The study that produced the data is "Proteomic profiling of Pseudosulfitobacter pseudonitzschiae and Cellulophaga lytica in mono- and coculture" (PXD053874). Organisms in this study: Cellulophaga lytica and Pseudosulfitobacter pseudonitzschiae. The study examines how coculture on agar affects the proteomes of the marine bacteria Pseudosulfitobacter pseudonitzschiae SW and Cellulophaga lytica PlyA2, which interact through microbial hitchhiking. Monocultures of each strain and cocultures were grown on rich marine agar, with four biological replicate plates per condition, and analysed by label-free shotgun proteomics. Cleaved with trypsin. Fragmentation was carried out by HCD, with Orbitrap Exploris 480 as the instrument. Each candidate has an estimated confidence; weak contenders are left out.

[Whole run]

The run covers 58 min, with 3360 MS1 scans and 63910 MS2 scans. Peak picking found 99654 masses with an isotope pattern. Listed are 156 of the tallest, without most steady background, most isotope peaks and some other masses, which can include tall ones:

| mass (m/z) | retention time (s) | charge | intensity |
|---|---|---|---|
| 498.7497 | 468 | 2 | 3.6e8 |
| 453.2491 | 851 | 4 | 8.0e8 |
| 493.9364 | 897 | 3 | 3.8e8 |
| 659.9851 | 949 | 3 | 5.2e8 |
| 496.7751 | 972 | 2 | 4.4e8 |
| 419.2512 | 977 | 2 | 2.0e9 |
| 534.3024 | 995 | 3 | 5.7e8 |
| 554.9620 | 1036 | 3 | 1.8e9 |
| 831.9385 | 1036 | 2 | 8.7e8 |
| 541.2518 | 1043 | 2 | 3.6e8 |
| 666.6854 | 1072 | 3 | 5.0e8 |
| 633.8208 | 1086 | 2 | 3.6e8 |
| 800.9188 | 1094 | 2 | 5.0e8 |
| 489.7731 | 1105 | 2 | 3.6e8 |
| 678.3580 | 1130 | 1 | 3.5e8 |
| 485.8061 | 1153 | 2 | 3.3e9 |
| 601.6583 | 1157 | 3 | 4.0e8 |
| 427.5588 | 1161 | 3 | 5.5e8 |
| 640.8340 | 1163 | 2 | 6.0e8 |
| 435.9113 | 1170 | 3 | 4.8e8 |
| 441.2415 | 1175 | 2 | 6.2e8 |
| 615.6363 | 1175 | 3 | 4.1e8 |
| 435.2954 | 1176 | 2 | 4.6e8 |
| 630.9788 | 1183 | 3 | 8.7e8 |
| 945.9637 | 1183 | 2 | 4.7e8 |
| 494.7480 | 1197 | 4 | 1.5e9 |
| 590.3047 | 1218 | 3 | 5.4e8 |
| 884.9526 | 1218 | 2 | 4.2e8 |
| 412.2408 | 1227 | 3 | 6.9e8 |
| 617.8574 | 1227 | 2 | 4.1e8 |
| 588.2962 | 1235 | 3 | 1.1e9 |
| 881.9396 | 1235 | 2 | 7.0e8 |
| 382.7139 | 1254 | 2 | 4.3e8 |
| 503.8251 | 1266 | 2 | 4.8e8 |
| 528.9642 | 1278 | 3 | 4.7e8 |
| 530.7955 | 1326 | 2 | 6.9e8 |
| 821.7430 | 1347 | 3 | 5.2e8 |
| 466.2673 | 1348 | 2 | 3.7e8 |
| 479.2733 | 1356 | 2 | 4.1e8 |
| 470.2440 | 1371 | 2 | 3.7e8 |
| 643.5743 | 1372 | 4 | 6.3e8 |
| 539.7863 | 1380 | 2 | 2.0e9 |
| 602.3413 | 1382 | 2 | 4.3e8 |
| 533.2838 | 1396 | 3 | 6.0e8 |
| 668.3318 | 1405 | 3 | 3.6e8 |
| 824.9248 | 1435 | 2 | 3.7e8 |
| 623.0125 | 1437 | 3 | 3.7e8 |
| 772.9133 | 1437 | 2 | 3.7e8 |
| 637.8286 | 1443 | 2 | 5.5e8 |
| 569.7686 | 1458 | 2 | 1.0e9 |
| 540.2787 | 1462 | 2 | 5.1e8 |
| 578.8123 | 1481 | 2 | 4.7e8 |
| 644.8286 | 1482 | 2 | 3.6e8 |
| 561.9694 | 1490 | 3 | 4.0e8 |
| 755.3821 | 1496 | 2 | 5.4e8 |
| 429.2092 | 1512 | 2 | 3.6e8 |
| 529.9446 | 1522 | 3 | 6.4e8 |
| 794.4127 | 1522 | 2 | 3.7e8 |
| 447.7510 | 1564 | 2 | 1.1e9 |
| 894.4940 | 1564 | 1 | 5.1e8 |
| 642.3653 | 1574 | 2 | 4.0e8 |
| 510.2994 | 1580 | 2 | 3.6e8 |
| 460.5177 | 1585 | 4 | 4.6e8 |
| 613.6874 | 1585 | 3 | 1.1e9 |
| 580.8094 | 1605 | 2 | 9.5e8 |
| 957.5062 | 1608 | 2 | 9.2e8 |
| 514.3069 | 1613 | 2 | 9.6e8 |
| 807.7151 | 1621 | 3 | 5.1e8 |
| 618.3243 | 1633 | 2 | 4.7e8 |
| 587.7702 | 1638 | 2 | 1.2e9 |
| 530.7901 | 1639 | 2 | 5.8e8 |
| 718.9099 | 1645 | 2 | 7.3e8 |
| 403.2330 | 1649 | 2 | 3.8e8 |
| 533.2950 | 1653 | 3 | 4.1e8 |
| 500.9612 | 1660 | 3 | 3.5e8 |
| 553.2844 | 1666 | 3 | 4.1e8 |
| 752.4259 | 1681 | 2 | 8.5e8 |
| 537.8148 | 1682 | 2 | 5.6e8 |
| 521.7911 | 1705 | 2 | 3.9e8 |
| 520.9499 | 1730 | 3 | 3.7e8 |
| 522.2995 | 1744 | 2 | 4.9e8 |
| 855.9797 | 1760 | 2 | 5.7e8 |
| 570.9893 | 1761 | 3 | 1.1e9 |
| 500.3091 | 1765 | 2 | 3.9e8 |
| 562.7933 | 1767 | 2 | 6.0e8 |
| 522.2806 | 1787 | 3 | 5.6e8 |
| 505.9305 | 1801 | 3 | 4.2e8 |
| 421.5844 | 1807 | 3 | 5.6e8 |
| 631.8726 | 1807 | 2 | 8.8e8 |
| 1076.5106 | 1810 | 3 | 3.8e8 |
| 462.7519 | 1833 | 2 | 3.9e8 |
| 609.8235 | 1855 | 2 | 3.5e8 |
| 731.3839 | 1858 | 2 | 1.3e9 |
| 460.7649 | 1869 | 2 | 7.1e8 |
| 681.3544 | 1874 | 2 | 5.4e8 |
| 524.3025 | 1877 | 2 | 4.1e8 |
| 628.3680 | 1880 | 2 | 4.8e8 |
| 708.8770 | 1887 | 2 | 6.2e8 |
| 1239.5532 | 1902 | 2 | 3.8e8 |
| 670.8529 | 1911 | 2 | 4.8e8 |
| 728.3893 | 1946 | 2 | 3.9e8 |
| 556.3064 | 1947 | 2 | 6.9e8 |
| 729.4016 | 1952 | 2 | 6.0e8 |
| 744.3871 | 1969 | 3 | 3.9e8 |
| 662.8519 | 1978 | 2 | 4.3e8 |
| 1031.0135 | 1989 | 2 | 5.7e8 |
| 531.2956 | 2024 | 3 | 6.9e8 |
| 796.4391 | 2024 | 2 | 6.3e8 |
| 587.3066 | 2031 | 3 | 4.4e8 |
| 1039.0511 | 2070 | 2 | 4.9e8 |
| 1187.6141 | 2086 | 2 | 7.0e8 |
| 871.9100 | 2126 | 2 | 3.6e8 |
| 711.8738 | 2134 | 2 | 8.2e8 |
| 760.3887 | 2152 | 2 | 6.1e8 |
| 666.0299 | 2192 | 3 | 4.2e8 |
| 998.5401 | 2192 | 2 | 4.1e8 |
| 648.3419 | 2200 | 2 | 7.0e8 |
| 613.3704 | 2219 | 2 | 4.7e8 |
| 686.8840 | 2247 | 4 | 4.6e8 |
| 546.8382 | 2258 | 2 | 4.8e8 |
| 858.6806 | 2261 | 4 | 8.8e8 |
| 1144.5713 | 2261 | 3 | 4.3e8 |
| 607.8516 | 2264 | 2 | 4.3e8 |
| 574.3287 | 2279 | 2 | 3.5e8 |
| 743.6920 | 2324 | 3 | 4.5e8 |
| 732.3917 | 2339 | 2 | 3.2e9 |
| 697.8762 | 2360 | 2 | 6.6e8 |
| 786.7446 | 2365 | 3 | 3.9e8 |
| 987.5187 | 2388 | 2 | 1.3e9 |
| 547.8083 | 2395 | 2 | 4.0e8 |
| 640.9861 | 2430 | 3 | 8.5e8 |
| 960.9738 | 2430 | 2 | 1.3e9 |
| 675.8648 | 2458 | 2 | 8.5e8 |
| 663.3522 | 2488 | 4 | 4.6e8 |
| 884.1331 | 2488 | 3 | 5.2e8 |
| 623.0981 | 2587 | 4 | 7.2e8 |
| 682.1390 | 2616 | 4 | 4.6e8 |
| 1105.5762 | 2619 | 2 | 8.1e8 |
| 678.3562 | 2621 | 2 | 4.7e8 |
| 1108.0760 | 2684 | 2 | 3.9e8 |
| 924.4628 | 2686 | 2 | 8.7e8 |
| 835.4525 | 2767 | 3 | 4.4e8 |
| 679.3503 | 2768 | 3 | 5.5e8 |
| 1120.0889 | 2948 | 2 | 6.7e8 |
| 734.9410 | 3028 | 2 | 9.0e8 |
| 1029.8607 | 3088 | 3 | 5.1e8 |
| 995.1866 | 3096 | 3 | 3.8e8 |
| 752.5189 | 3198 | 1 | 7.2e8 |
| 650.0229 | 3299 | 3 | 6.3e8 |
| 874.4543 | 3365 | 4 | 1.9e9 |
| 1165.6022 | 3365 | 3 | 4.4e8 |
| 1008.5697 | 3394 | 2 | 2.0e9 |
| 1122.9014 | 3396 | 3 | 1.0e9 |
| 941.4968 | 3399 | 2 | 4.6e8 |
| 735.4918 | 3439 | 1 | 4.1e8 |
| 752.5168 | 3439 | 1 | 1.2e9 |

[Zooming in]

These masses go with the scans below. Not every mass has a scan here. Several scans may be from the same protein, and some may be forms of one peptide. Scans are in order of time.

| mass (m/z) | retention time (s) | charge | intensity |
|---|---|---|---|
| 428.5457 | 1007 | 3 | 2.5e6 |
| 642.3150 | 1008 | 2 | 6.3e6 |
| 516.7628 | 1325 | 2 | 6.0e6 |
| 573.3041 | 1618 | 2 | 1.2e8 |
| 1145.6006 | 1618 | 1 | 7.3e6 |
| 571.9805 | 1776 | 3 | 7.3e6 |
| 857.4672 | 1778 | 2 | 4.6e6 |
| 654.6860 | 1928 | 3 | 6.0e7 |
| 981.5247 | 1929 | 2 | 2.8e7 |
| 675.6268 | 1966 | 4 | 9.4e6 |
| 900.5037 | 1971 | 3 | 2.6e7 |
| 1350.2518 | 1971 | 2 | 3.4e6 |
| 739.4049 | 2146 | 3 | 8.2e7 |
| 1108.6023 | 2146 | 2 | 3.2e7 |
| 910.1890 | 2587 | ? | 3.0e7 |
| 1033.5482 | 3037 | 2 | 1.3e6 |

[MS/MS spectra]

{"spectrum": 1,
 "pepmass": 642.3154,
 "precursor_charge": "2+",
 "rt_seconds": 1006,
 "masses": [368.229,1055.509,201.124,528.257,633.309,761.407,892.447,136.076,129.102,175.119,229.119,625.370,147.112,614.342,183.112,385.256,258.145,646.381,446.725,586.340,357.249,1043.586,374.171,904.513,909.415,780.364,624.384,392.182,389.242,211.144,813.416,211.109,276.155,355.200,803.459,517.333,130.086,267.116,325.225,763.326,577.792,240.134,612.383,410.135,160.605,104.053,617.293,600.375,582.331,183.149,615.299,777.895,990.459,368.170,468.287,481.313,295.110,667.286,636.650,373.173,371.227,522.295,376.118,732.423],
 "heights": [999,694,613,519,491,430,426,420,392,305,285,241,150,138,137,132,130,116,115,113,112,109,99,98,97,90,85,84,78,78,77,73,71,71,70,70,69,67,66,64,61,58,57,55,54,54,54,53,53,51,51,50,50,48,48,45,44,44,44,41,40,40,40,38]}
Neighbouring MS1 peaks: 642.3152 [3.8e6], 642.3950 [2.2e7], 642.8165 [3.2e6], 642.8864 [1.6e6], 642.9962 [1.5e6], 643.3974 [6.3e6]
Sequence: EVYMDEKIEK (very high, 99%)
Protein: ATPase associated with various cellular activities AAA_3 (Celly_1139, F0RFL9)
Interpreted peaks: 147.112 y1, 276.155 y2, 389.242 y3, 517.333 y4, 646.381 y5, 761.407 y6, 892.447 y7, 446.725 y7++, 1055.509 y8, 528.257 y8++, 577.792 y9++, 229.119 b2, 392.182 b3, 129.102 y1-H2O, 130.086 y1-NH3, 258.145 y2-H2O, 371.227 y3-H2O, 211.109 b2-H2O, 374.171 b3-H2O, 990.459 b8-H2O, 201.124 a2, 633.309 p-H2O++, 267.116 internal-YM-CO, 295.110 internal-YM, 373.173 internal-DEK, 376.118 internal-MDE, 410.135 internal-YMD, 104.053 M immonium, 136.076 Y immonium

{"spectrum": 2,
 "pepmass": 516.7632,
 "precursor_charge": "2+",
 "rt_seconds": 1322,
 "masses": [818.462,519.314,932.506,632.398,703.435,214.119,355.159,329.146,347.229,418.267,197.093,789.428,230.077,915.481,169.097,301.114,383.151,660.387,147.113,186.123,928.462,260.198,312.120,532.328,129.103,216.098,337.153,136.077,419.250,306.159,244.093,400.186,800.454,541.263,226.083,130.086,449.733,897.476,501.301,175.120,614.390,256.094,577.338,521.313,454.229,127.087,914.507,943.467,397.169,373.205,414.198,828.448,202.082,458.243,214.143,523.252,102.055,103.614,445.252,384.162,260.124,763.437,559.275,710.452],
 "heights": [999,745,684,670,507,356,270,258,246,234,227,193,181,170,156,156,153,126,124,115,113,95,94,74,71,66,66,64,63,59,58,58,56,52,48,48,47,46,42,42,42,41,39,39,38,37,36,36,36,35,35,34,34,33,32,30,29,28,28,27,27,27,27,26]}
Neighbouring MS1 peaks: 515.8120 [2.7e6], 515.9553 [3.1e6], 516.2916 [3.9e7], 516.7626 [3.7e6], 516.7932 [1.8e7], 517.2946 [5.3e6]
Sequence: NEEQLIMR (high, 90%)
Protein: ATPase associated with various cellular activities AAA_3 (Celly_1139, F0RFL9)
Interpreted peaks: 175.120 y1, 306.159 y2, 532.328 y4, 660.387 y5, 789.428 y6, 244.093 b2, 226.083 b2-H2O, 216.098 a2, 102.055 E immonium

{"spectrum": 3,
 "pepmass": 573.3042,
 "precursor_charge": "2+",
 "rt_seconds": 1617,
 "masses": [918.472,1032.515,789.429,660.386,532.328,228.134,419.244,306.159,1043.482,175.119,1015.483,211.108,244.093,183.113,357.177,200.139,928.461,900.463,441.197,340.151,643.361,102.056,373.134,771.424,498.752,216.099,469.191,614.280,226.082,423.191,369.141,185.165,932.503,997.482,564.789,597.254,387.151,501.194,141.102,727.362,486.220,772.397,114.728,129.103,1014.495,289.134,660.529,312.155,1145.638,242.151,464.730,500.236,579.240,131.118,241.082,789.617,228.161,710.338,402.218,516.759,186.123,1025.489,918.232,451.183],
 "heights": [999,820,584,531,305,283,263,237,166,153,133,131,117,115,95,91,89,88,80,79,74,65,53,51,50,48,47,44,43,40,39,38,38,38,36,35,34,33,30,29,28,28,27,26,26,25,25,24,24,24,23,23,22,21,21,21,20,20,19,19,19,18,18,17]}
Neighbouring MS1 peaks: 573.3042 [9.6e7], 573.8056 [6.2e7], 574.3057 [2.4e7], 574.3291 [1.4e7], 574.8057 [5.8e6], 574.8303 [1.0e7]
Compared with scan 2, the neutral mass is about 113.08 Da heavier. The peaks in common include that scan's y1, y2, y4, y5 and y6. Moved by the same mass: that scan's b2 to 357.177 (b3 here).
Sequence: INEEQLIMR (very high, 99%)
Protein: ATPase associated with various cellular activities AAA_3 (Celly_1139, F0RFL9)
Interpreted peaks: 175.119 y1, 306.159 y2, 419.244 y3, 532.328 y4, 660.386 y5, 789.429 y6, 918.472 y7, 1032.515 y8, 516.759 y8++, 228.134 b2, 357.177 b3, 486.220 b4, 614.280 b5, 727.362 b6, 289.134 y2-NH3, 402.218 y3-NH3, 643.361 y5-NH3, 771.424 y6-H2O, 772.397 y6-NH3, 900.463 y7-H2O, 1014.495 y8-H2O, 1015.483 y8-NH3, 211.108 b2-NH3, 340.151 b3-NH3, 469.191 b4-NH3, 597.254 b5-NH3, 710.338 b6-NH3, 200.139 a2, 564.789 p-NH3++, 216.099 internal-NE-CO, 226.082 internal-NE-H2O, 242.151 internal-QL, 244.093 internal-NE, 369.141 internal-EEQ-H2O, 373.134 internal-NEE, 387.151 internal-EEQ, 500.236 internal-EEQL, 501.194 internal-NEEQ, 102.056 E immonium

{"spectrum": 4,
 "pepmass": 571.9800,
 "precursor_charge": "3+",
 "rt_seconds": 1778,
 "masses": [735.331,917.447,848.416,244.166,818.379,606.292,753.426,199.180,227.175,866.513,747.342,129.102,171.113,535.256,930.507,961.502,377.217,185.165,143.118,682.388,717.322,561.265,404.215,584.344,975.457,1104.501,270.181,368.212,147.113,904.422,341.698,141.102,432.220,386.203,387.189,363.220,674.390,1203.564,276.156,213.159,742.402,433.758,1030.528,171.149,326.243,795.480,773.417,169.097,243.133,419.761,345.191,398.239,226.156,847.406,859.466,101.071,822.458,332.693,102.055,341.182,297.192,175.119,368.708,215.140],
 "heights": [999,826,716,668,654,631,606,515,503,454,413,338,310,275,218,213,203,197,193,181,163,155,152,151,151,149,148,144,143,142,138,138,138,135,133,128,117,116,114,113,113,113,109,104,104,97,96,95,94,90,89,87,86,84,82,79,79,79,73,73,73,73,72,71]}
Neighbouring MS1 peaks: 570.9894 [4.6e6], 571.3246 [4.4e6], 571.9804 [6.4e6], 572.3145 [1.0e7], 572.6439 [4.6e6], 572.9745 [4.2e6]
Sequence: APAKVQSALLEAMQEK (very high, 99%)
Protein: ATPase associated with various cellular activities AAA_3 (Celly_1139, F0RFL9)
Interpreted peaks: 147.113 y1, 276.156 y2, 404.215 y3, 535.256 y4, 606.292 y5, 735.331 y6, 848.416 y7, 961.502 y8, 773.417 y14++, 169.097 b2, 682.388 b7, 341.698 b7++, 753.426 b8, 377.217 b8++, 866.513 b9, 433.758 b9++, 129.102 y1-H2O, 386.203 y3-H2O, 387.189 y3-NH3, 717.322 y6-H2O, 332.693 b7-H2O++, 368.212 b8-H2O++, 141.102 a2, 199.180 internal-LL-CO, 215.140 internal-LE-CO, 227.175 internal-LL, 243.133 internal-LE, 297.192 internal-PAK, 101.071 Q immonium, 102.055 E immonium

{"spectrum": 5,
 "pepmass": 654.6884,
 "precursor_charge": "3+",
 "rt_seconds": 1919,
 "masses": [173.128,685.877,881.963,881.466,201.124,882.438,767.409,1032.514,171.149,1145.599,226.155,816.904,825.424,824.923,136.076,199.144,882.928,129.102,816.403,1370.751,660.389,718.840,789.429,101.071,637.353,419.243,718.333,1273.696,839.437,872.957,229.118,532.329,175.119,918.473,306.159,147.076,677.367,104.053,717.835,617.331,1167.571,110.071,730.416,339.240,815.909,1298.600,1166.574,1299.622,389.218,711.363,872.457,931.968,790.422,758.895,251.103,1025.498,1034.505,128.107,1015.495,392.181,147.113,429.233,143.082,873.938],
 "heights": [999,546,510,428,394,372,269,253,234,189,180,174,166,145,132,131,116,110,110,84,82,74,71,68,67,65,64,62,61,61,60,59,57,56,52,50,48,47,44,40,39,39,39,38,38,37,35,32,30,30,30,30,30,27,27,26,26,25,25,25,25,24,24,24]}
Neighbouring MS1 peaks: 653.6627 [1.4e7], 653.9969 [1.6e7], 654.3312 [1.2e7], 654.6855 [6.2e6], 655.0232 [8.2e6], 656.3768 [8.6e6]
Against scan 3, the neutral mass is about 816.45 Da heavier. Recurring here: that scan's y1, y2, y3, y4, y5, y6, y7 and y8.
Sequence: TVIDYPKINEEQLIMR (very high, 99%)
Protein: ATPase associated with various cellular activities AAA_3 (Celly_1139, F0RFL9)
Interpreted peaks: 175.119 y1, 306.159 y2, 419.243 y3, 532.329 y4, 660.389 y5, 789.429 y6, 918.473 y7, 1032.514 y8, 1145.599 y9, 1273.696 y10, 637.353 y10++, 1370.751 y11, 685.877 y11++, 767.409 y12++, 824.923 y13++, 881.466 y14++, 201.124 b2, 429.233 b4, 1015.495 y8-NH3, 677.367 y11-NH3++, 758.895 y12-NH3++, 816.403 y13-NH3++, 872.457 y14-H2O++, 872.957 y14-NH3++, 173.128 a2, 226.155 internal-PK, 229.118 internal-ID, 339.240 internal-PKI, 389.218 internal-YPK, 392.181 internal-IDY, 711.363 internal-PKINEE, 101.071 Q immonium, 104.053 M immonium, 136.076 Y immonium, 816.904 y13-NH3++ M+1, 825.424 y13++ M+1, 881.963 y14++ M+1

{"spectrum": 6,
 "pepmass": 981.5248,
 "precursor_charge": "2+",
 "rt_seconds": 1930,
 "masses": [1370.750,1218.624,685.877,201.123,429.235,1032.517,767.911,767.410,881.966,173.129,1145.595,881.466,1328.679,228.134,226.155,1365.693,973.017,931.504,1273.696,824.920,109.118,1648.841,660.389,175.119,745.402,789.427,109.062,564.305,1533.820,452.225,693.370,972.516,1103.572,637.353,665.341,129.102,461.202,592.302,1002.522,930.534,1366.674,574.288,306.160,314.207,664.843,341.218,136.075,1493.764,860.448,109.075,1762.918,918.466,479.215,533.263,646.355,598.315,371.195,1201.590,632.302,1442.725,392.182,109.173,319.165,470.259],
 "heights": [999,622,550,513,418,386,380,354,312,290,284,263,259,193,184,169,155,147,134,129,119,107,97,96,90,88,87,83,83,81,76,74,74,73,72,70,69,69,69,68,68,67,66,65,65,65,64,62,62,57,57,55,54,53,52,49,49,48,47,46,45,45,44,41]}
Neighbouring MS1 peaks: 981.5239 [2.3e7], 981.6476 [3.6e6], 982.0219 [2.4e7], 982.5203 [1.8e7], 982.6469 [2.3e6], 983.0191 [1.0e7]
Same neutral mass as scan 5, in a different charge state and at about the same time. Shared peaks include scan 5's y9, y10, y10++, y11, y11++, y12++, y13++ and y14++.
Sequence: TVIDYPKINEEQLIMR (very high, 99%)
Protein: ATPase associated with various cellular activities AAA_3 (Celly_1139, F0RFL9)
Interpreted peaks: 175.119 y1, 306.160 y2, 660.389 y5, 789.427 y6, 918.466 y7, 1032.517 y8, 1145.595 y9, 1273.696 y10, 637.353 y10++, 1370.750 y11, 685.877 y11++, 1533.820 y12, 767.410 y12++, 1648.841 y13, 824.920 y13++, 881.466 y14++, 201.123 b2, 314.207 b3, 429.235 b4, 592.302 b5, 930.534 b8, 564.305 y9-H2O++, 574.288 b5-H2O, 173.129 a2, 972.516 p-H2O++, 973.017 p-NH3++, 226.155 internal-PK, 228.134 internal-IN, 371.195 internal-EQL, 392.182 internal-IDY, 136.075 Y immonium, 767.911 y12++ M+1, 881.966 y14++ M+1
Probably mixed in: AISFTNPQTAADVLQNSGK [z=2] - 646.355 y6, 860.448 y8, 1002.522 y10, 1103.572 y11, 1328.679 y13, 1442.725 y14

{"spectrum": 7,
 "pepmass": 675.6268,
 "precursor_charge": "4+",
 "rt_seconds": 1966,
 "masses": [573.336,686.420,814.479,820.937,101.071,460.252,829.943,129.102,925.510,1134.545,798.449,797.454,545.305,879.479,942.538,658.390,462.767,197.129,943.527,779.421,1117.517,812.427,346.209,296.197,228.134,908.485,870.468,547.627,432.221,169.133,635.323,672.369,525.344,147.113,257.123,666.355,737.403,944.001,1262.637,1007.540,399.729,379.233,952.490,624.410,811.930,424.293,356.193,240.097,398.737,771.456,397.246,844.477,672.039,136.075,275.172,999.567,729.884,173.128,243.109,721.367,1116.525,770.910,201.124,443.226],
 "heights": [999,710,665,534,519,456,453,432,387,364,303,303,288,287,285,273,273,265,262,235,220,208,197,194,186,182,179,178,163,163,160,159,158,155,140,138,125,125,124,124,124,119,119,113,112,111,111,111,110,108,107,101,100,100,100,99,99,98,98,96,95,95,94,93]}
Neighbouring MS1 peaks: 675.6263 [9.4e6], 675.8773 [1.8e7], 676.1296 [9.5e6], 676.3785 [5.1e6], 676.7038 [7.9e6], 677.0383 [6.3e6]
Sequence: QNLKGSYDEVKPVVTVQQILNAQK (very high, 99%)
Protein: ATPase associated with various cellular activities AAA_3 (Celly_1139, F0RFL9)
Interpreted peaks: 147.113 y1, 275.172 y2, 346.209 y3, 460.252 y4, 573.336 y5, 686.420 y6, 814.479 y7, 942.538 y8, 243.109 b2, 356.193 b3, 1134.545 b10, 1262.637 b11, 729.884 b13++, 779.421 b14++, 829.943 b15++, 879.479 b16++, 1007.540 b18++, 129.102 y1-H2O, 443.226 y4-NH3, 797.454 y7-NH3, 925.510 y8-NH3, 1116.525 b10-H2O, 1117.517 b10-NH3, 721.367 b13-NH3++, 770.910 b14-NH3++, 820.937 b15-H2O++, 870.468 b16-H2O++, 101.071 a1, 169.133 internal-PV-CO, 173.128 internal-VT-CO, 197.129 internal-PV, 201.124 internal-VT, 228.134 internal-NL, 257.123 internal-QQ, 296.197 internal-PVV, 397.246 internal-PVVT, 424.293 internal-VKPV, 136.075 Y immonium

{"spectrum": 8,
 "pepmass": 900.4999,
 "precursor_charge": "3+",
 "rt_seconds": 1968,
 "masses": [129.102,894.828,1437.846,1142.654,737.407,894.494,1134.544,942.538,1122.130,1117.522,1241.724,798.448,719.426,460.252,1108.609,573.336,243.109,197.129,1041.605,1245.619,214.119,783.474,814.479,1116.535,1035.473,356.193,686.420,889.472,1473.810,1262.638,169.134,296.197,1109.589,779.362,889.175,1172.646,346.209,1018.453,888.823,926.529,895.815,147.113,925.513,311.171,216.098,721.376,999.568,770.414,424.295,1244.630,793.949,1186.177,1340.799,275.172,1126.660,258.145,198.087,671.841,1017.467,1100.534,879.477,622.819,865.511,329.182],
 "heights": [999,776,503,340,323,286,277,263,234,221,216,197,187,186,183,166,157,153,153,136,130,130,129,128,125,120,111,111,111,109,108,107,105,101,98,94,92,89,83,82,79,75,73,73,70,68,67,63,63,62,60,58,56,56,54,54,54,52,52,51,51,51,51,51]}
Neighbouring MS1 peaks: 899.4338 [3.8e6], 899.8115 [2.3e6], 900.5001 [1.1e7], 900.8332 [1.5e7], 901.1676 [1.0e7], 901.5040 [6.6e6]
The same neutral mass as scan 7, in a different charge state and at about the same time. The peaks in common include scan 7's y1, y2, y3, y4, y5, y6, y7 and y8.
Sequence: QNLKGSYDEVKPVVTVQQILNAQK (very high, 99%)
Protein: ATPase associated with various cellular activities AAA_3 (Celly_1139, F0RFL9)
Interpreted peaks: 147.113 y1, 275.172 y2, 346.209 y3, 460.252 y4, 573.336 y5, 686.420 y6, 814.479 y7, 942.538 y8, 1041.605 y9, 1142.654 y10, 1241.724 y11, 1340.799 y12, 1437.846 y13, 719.426 y13++, 783.474 y14++, 1108.609 y20++, 1172.646 y21++, 243.109 b2, 356.193 b3, 1035.473 b9, 1134.544 b10, 1262.638 b11, 879.477 b16++, 129.102 y1-H2O, 258.145 y2-NH3, 329.182 y3-NH3, 925.513 y8-NH3, 1017.467 b9-H2O, 1018.453 b9-NH3, 1116.535 b10-H2O, 1117.522 b10-NH3, 1244.630 b11-H2O, 1245.619 b11-NH3, 622.819 b11-H2O++, 671.841 b12-NH3++, 721.376 b13-NH3++, 770.414 b14-H2O++, 894.494 p-H2O+++, 894.828 p-NH3+++, 169.134 internal-PV-CO, 197.129 internal-PV, 296.197 internal-PVV, 424.295 internal-VKPV

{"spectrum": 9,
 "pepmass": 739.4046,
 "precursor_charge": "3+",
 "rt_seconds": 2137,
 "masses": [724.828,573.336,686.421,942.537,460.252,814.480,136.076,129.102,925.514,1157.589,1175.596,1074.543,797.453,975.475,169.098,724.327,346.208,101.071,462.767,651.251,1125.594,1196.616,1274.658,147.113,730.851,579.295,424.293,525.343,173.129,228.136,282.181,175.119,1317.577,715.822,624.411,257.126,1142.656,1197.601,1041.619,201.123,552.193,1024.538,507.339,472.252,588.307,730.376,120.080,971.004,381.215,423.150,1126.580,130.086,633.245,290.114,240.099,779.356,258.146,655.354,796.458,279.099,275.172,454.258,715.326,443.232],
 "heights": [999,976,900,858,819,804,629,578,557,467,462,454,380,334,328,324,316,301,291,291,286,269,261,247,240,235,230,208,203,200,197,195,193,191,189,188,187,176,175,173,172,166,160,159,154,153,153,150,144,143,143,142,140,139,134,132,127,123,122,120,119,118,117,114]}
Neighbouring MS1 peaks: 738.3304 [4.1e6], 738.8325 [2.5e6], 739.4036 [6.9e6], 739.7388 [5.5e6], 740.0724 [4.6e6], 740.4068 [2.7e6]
Compared with scan 8, the neutral mass is about 483.29 Da lighter. Shared peaks include scan 8's y3, y4, y5, y6, y7, y8, y9 and y10. Shifted by that mass: scan 8's b9 to 552.193 (b5 here), b11 to 779.356 (b7 here).
Sequence: GSYDEVKPVVTVQQILNAQK (very high, 99%)
Protein: ATPase associated with various cellular activities AAA_3 (Celly_1139, F0RFL9)
Interpreted peaks: 147.113 y1, 275.172 y2, 346.208 y3, 460.252 y4, 573.336 y5, 686.421 y6, 814.480 y7, 942.537 y8, 1041.619 y9, 1142.656 y10, 423.150 b4, 552.193 b5, 779.356 b7, 975.475 b9, 1074.543 b10, 1175.596 b11, 588.307 b11++, 1274.658 b12, 129.102 y1-H2O, 130.086 y1-NH3, 258.146 y2-NH3, 443.232 y4-NH3, 797.453 y7-NH3, 925.514 y8-NH3, 290.114 b3-H2O, 633.245 b6-H2O, 1157.589 b11-H2O, 579.295 b11-H2O++, 173.129 internal-VT-CO, 201.123 internal-VT, 228.136 internal-VQ, 257.126 internal-QQ, 279.099 internal-YD, 424.293 internal-VKPV, 101.071 Q immonium, 136.076 Y immonium

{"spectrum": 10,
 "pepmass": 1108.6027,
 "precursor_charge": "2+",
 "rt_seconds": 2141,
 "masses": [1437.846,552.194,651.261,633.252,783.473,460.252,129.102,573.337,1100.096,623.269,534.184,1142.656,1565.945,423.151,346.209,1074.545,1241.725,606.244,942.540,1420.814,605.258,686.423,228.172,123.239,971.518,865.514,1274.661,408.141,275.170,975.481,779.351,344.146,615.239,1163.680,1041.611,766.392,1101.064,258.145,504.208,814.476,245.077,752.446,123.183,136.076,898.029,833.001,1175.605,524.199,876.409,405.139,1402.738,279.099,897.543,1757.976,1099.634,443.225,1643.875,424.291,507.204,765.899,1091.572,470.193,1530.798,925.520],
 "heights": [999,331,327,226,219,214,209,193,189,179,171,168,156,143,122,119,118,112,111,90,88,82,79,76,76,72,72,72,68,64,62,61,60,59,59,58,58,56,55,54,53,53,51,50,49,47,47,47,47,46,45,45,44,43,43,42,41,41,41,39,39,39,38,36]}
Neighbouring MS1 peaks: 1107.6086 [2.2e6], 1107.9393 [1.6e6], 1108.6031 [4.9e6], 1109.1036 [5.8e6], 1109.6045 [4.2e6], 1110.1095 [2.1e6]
Same neutral mass as scan 9, in a different charge state and at about the same time. Recurring here: that scan's y3, y4, y5, y6, y7, y8, y9 and y10.
Sequence: GSYDEVKPVVTVQQILNAQK (very high, 99%)
Protein: ATPase associated with various cellular activities AAA_3 (Celly_1139, F0RFL9)
Interpreted peaks: 275.170 y2, 346.209 y3, 460.252 y4, 573.337 y5, 686.423 y6, 814.476 y7, 942.540 y8, 1041.611 y9, 1142.656 y10, 1241.725 y11, 1437.846 y13, 1565.945 y14, 783.473 y14++, 833.001 y15++, 897.543 y16++, 423.151 b4, 552.194 b5, 651.261 b6, 779.351 b7, 876.409 b8, 975.481 b9, 1074.545 b10, 1175.605 b11, 1274.661 b12, 1402.738 b13, 1530.798 b14, 765.899 b14++, 1643.875 b15, 971.518 b18++, 129.102 y1-H2O, 258.145 y2-NH3, 443.225 y4-NH3, 925.520 y8-NH3, 1420.814 y13-NH3, 405.139 b4-H2O, 534.184 b5-H2O, 633.252 b6-H2O, 524.199 a5, 623.269 a6, 1100.096 p-NH3++, 228.172 internal-VK, 245.077 internal-DE, 279.099 internal-YD, 344.146 internal-DEV, 408.141 internal-YDE, 424.291 internal-VKPV, 136.076 Y immonium

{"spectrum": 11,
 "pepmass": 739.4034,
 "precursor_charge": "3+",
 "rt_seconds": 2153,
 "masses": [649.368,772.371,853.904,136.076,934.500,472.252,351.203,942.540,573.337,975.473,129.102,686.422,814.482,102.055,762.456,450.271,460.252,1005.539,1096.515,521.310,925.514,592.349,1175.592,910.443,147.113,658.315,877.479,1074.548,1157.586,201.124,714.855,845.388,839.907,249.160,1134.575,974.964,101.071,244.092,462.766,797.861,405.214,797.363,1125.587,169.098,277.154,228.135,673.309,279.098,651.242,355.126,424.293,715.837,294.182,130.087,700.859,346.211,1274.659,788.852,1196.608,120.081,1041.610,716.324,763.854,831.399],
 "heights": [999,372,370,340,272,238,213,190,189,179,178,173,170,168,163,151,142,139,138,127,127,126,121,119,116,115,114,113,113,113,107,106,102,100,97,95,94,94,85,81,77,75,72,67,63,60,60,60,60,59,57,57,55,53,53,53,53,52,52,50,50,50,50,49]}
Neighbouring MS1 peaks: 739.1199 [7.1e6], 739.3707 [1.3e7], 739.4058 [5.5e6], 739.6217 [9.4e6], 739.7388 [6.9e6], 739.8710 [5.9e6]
Same neutral mass as scan 10, in a different charge state and at about the same time. Recurring here: that scan's b12, y3, y4, y5, y6, y7, y8 and y9.
Sequence: GSYDEVKPVVTVQQILNAQK (very high, 99%)
Protein: ATPase associated with various cellular activities AAA_3 (Celly_1139, F0RFL9)
Interpreted peaks: 147.113 y1, 346.211 y3, 460.252 y4, 573.337 y5, 686.422 y6, 814.482 y7, 942.540 y8, 1041.610 y9, 521.310 y9++, 975.473 b9, 1074.548 b10, 1175.592 b11, 1274.659 b12, 129.102 y1-H2O, 130.087 y1-NH3, 925.514 y8-NH3, 1157.586 b11-H2O, 424.293 internal-VKPV, 101.071 Q immonium, 102.055 E immonium, 136.076 Y immonium
Probably mixed in: IYQMHSNKQNAIDYIEAGDIGAAVGFK [z=4] - 277.154 b2, 294.182 y2, 351.203 y3, 405.214 b3, 450.271 y4, 592.349 y6, 649.368 y7, 673.309 b5, 762.456 y8, 877.479 y9, 934.500 y10, 1005.539 y11, 1134.575 y12

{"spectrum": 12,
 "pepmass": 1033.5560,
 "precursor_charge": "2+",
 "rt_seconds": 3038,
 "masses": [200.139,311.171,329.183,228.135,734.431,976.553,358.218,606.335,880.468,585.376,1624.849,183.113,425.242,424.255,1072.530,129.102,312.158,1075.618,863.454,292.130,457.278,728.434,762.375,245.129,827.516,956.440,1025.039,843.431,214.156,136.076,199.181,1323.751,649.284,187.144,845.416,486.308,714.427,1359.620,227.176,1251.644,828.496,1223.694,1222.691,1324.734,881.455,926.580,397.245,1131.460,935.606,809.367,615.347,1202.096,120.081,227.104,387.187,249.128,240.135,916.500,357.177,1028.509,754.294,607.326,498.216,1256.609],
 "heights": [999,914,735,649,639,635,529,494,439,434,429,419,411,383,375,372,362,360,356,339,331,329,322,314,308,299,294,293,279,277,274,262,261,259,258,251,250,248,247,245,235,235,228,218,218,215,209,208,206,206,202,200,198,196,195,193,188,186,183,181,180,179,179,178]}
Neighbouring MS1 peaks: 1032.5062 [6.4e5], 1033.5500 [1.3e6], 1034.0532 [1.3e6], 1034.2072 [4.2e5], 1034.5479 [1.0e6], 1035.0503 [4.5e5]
Sequence: QVTIGDETFVLEKPFLVM (high, 90%)
Protein: ATPase associated with various cellular activities AAA_3 (Celly_1139, F0RFL9)
Interpreted peaks: 249.128 y2, 606.335 y5, 734.431 y6, 863.454 y7, 976.553 y8, 1075.618 y9, 1222.691 y10, 1323.751 y11, 1624.849 y14, 228.135 b2, 329.183 b3, 311.171 b3-H2O, 312.158 b3-NH3, 424.255 b4-H2O, 425.242 b4-NH3, 1072.530 b10-H2O, 200.139 a2, 1025.039 p-NH3++, 245.129 internal-PF, 387.187 internal-TIGD, 486.308 internal-KPFL, 120.081 F immonium, 1223.694 y10 M+1

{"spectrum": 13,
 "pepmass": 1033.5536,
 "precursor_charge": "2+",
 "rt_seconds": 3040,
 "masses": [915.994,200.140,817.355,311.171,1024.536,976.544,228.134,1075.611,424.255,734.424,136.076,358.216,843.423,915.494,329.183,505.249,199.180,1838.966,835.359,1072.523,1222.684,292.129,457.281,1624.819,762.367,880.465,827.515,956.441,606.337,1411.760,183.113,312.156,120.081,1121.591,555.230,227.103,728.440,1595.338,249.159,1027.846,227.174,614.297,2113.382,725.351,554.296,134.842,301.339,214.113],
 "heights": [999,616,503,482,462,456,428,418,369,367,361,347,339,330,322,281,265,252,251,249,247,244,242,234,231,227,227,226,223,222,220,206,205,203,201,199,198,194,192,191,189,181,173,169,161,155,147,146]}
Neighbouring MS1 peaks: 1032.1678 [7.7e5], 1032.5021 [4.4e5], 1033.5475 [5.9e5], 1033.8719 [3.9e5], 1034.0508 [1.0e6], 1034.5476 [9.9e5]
The same precursor as scan 12 and at about the same time. Recurring here: that scan's b2, b3, y5, y6, y8, y9, y10 and y14.
Sequence: QVTIGDETFVLEKPFLVM (high, 90%)
Protein: ATPase associated with various cellular activities AAA_3 (Celly_1139, F0RFL9)
Interpreted peaks: 606.337 y5, 734.424 y6, 976.544 y8, 1075.611 y9, 1222.684 y10, 1624.819 y14, 1838.966 y16, 228.134 b2, 329.183 b3, 311.171 b3-H2O, 312.156 b3-NH3, 424.255 b4-H2O, 725.351 b7-H2O, 1072.523 b10-H2O, 200.140 a2, 1024.536 p-H2O++, 457.281 internal-PFLV, 120.081 F immonium

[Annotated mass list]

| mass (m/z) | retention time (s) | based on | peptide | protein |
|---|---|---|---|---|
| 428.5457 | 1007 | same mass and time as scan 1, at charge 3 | EVYMDEKIEK | ATPase associated with various cellular activities AAA_3 (F0RFL9) |
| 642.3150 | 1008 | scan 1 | EVYMDEKIEK | ATPase associated with various cellular activities AAA_3 (F0RFL9) |
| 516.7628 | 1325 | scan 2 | NEEQLIMR | ATPase associated with various cellular activities AAA_3 (F0RFL9) |
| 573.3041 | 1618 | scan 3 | INEEQLIMR | ATPase associated with various cellular activities AAA_3 (F0RFL9) |
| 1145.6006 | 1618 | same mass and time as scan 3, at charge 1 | INEEQLIMR | ATPase associated with various cellular activities AAA_3 (F0RFL9) |
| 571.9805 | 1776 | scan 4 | APAKVQSALLEAMQEK | ATPase associated with various cellular activities AAA_3 (F0RFL9) |
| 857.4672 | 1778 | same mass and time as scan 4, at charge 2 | APAKVQSALLEAMQEK | ATPase associated with various cellular activities AAA_3 (F0RFL9) |
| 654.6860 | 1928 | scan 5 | TVIDYPKINEEQLIMR | ATPase associated with various cellular activities AAA_3 (F0RFL9) |
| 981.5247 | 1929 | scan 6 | TVIDYPKINEEQLIMR | ATPase associated with various cellular activities AAA_3 (F0RFL9) |
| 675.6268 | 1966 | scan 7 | QNLKGSYDEVKPVVTVQQILNAQK | ATPase associated with various cellular activities AAA_3 (F0RFL9) |
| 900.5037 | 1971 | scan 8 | QNLKGSYDEVKPVVTVQQILNAQK | ATPase associated with various cellular activities AAA_3 (F0RFL9) |
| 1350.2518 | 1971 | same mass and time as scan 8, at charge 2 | QNLKGSYDEVKPVVTVQQILNAQK | ATPase associated with various cellular activities AAA_3 (F0RFL9) |
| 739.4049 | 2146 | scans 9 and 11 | GSYDEVKPVVTVQQILNAQK | ATPase associated with various cellular activities AAA_3 (F0RFL9) |
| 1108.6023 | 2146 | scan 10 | GSYDEVKPVVTVQQILNAQK | ATPase associated with various cellular activities AAA_3 (F0RFL9) |
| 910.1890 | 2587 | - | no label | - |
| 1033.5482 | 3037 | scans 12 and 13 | QVTIGDETFVLEKPFLVM | ATPase associated with various cellular activities AAA_3 (F0RFL9) |

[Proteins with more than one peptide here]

- Scans 1, 2, 3, 4, 5, 6, 7, 8, 9, 10, 11, 12 and 13: 8 peptides of ATPase associated with various cellular activities AAA_3 (Celly_1139, F0RFL9). These scans cover residues 126-159, 185-224 and 228-237 of its 333 residues.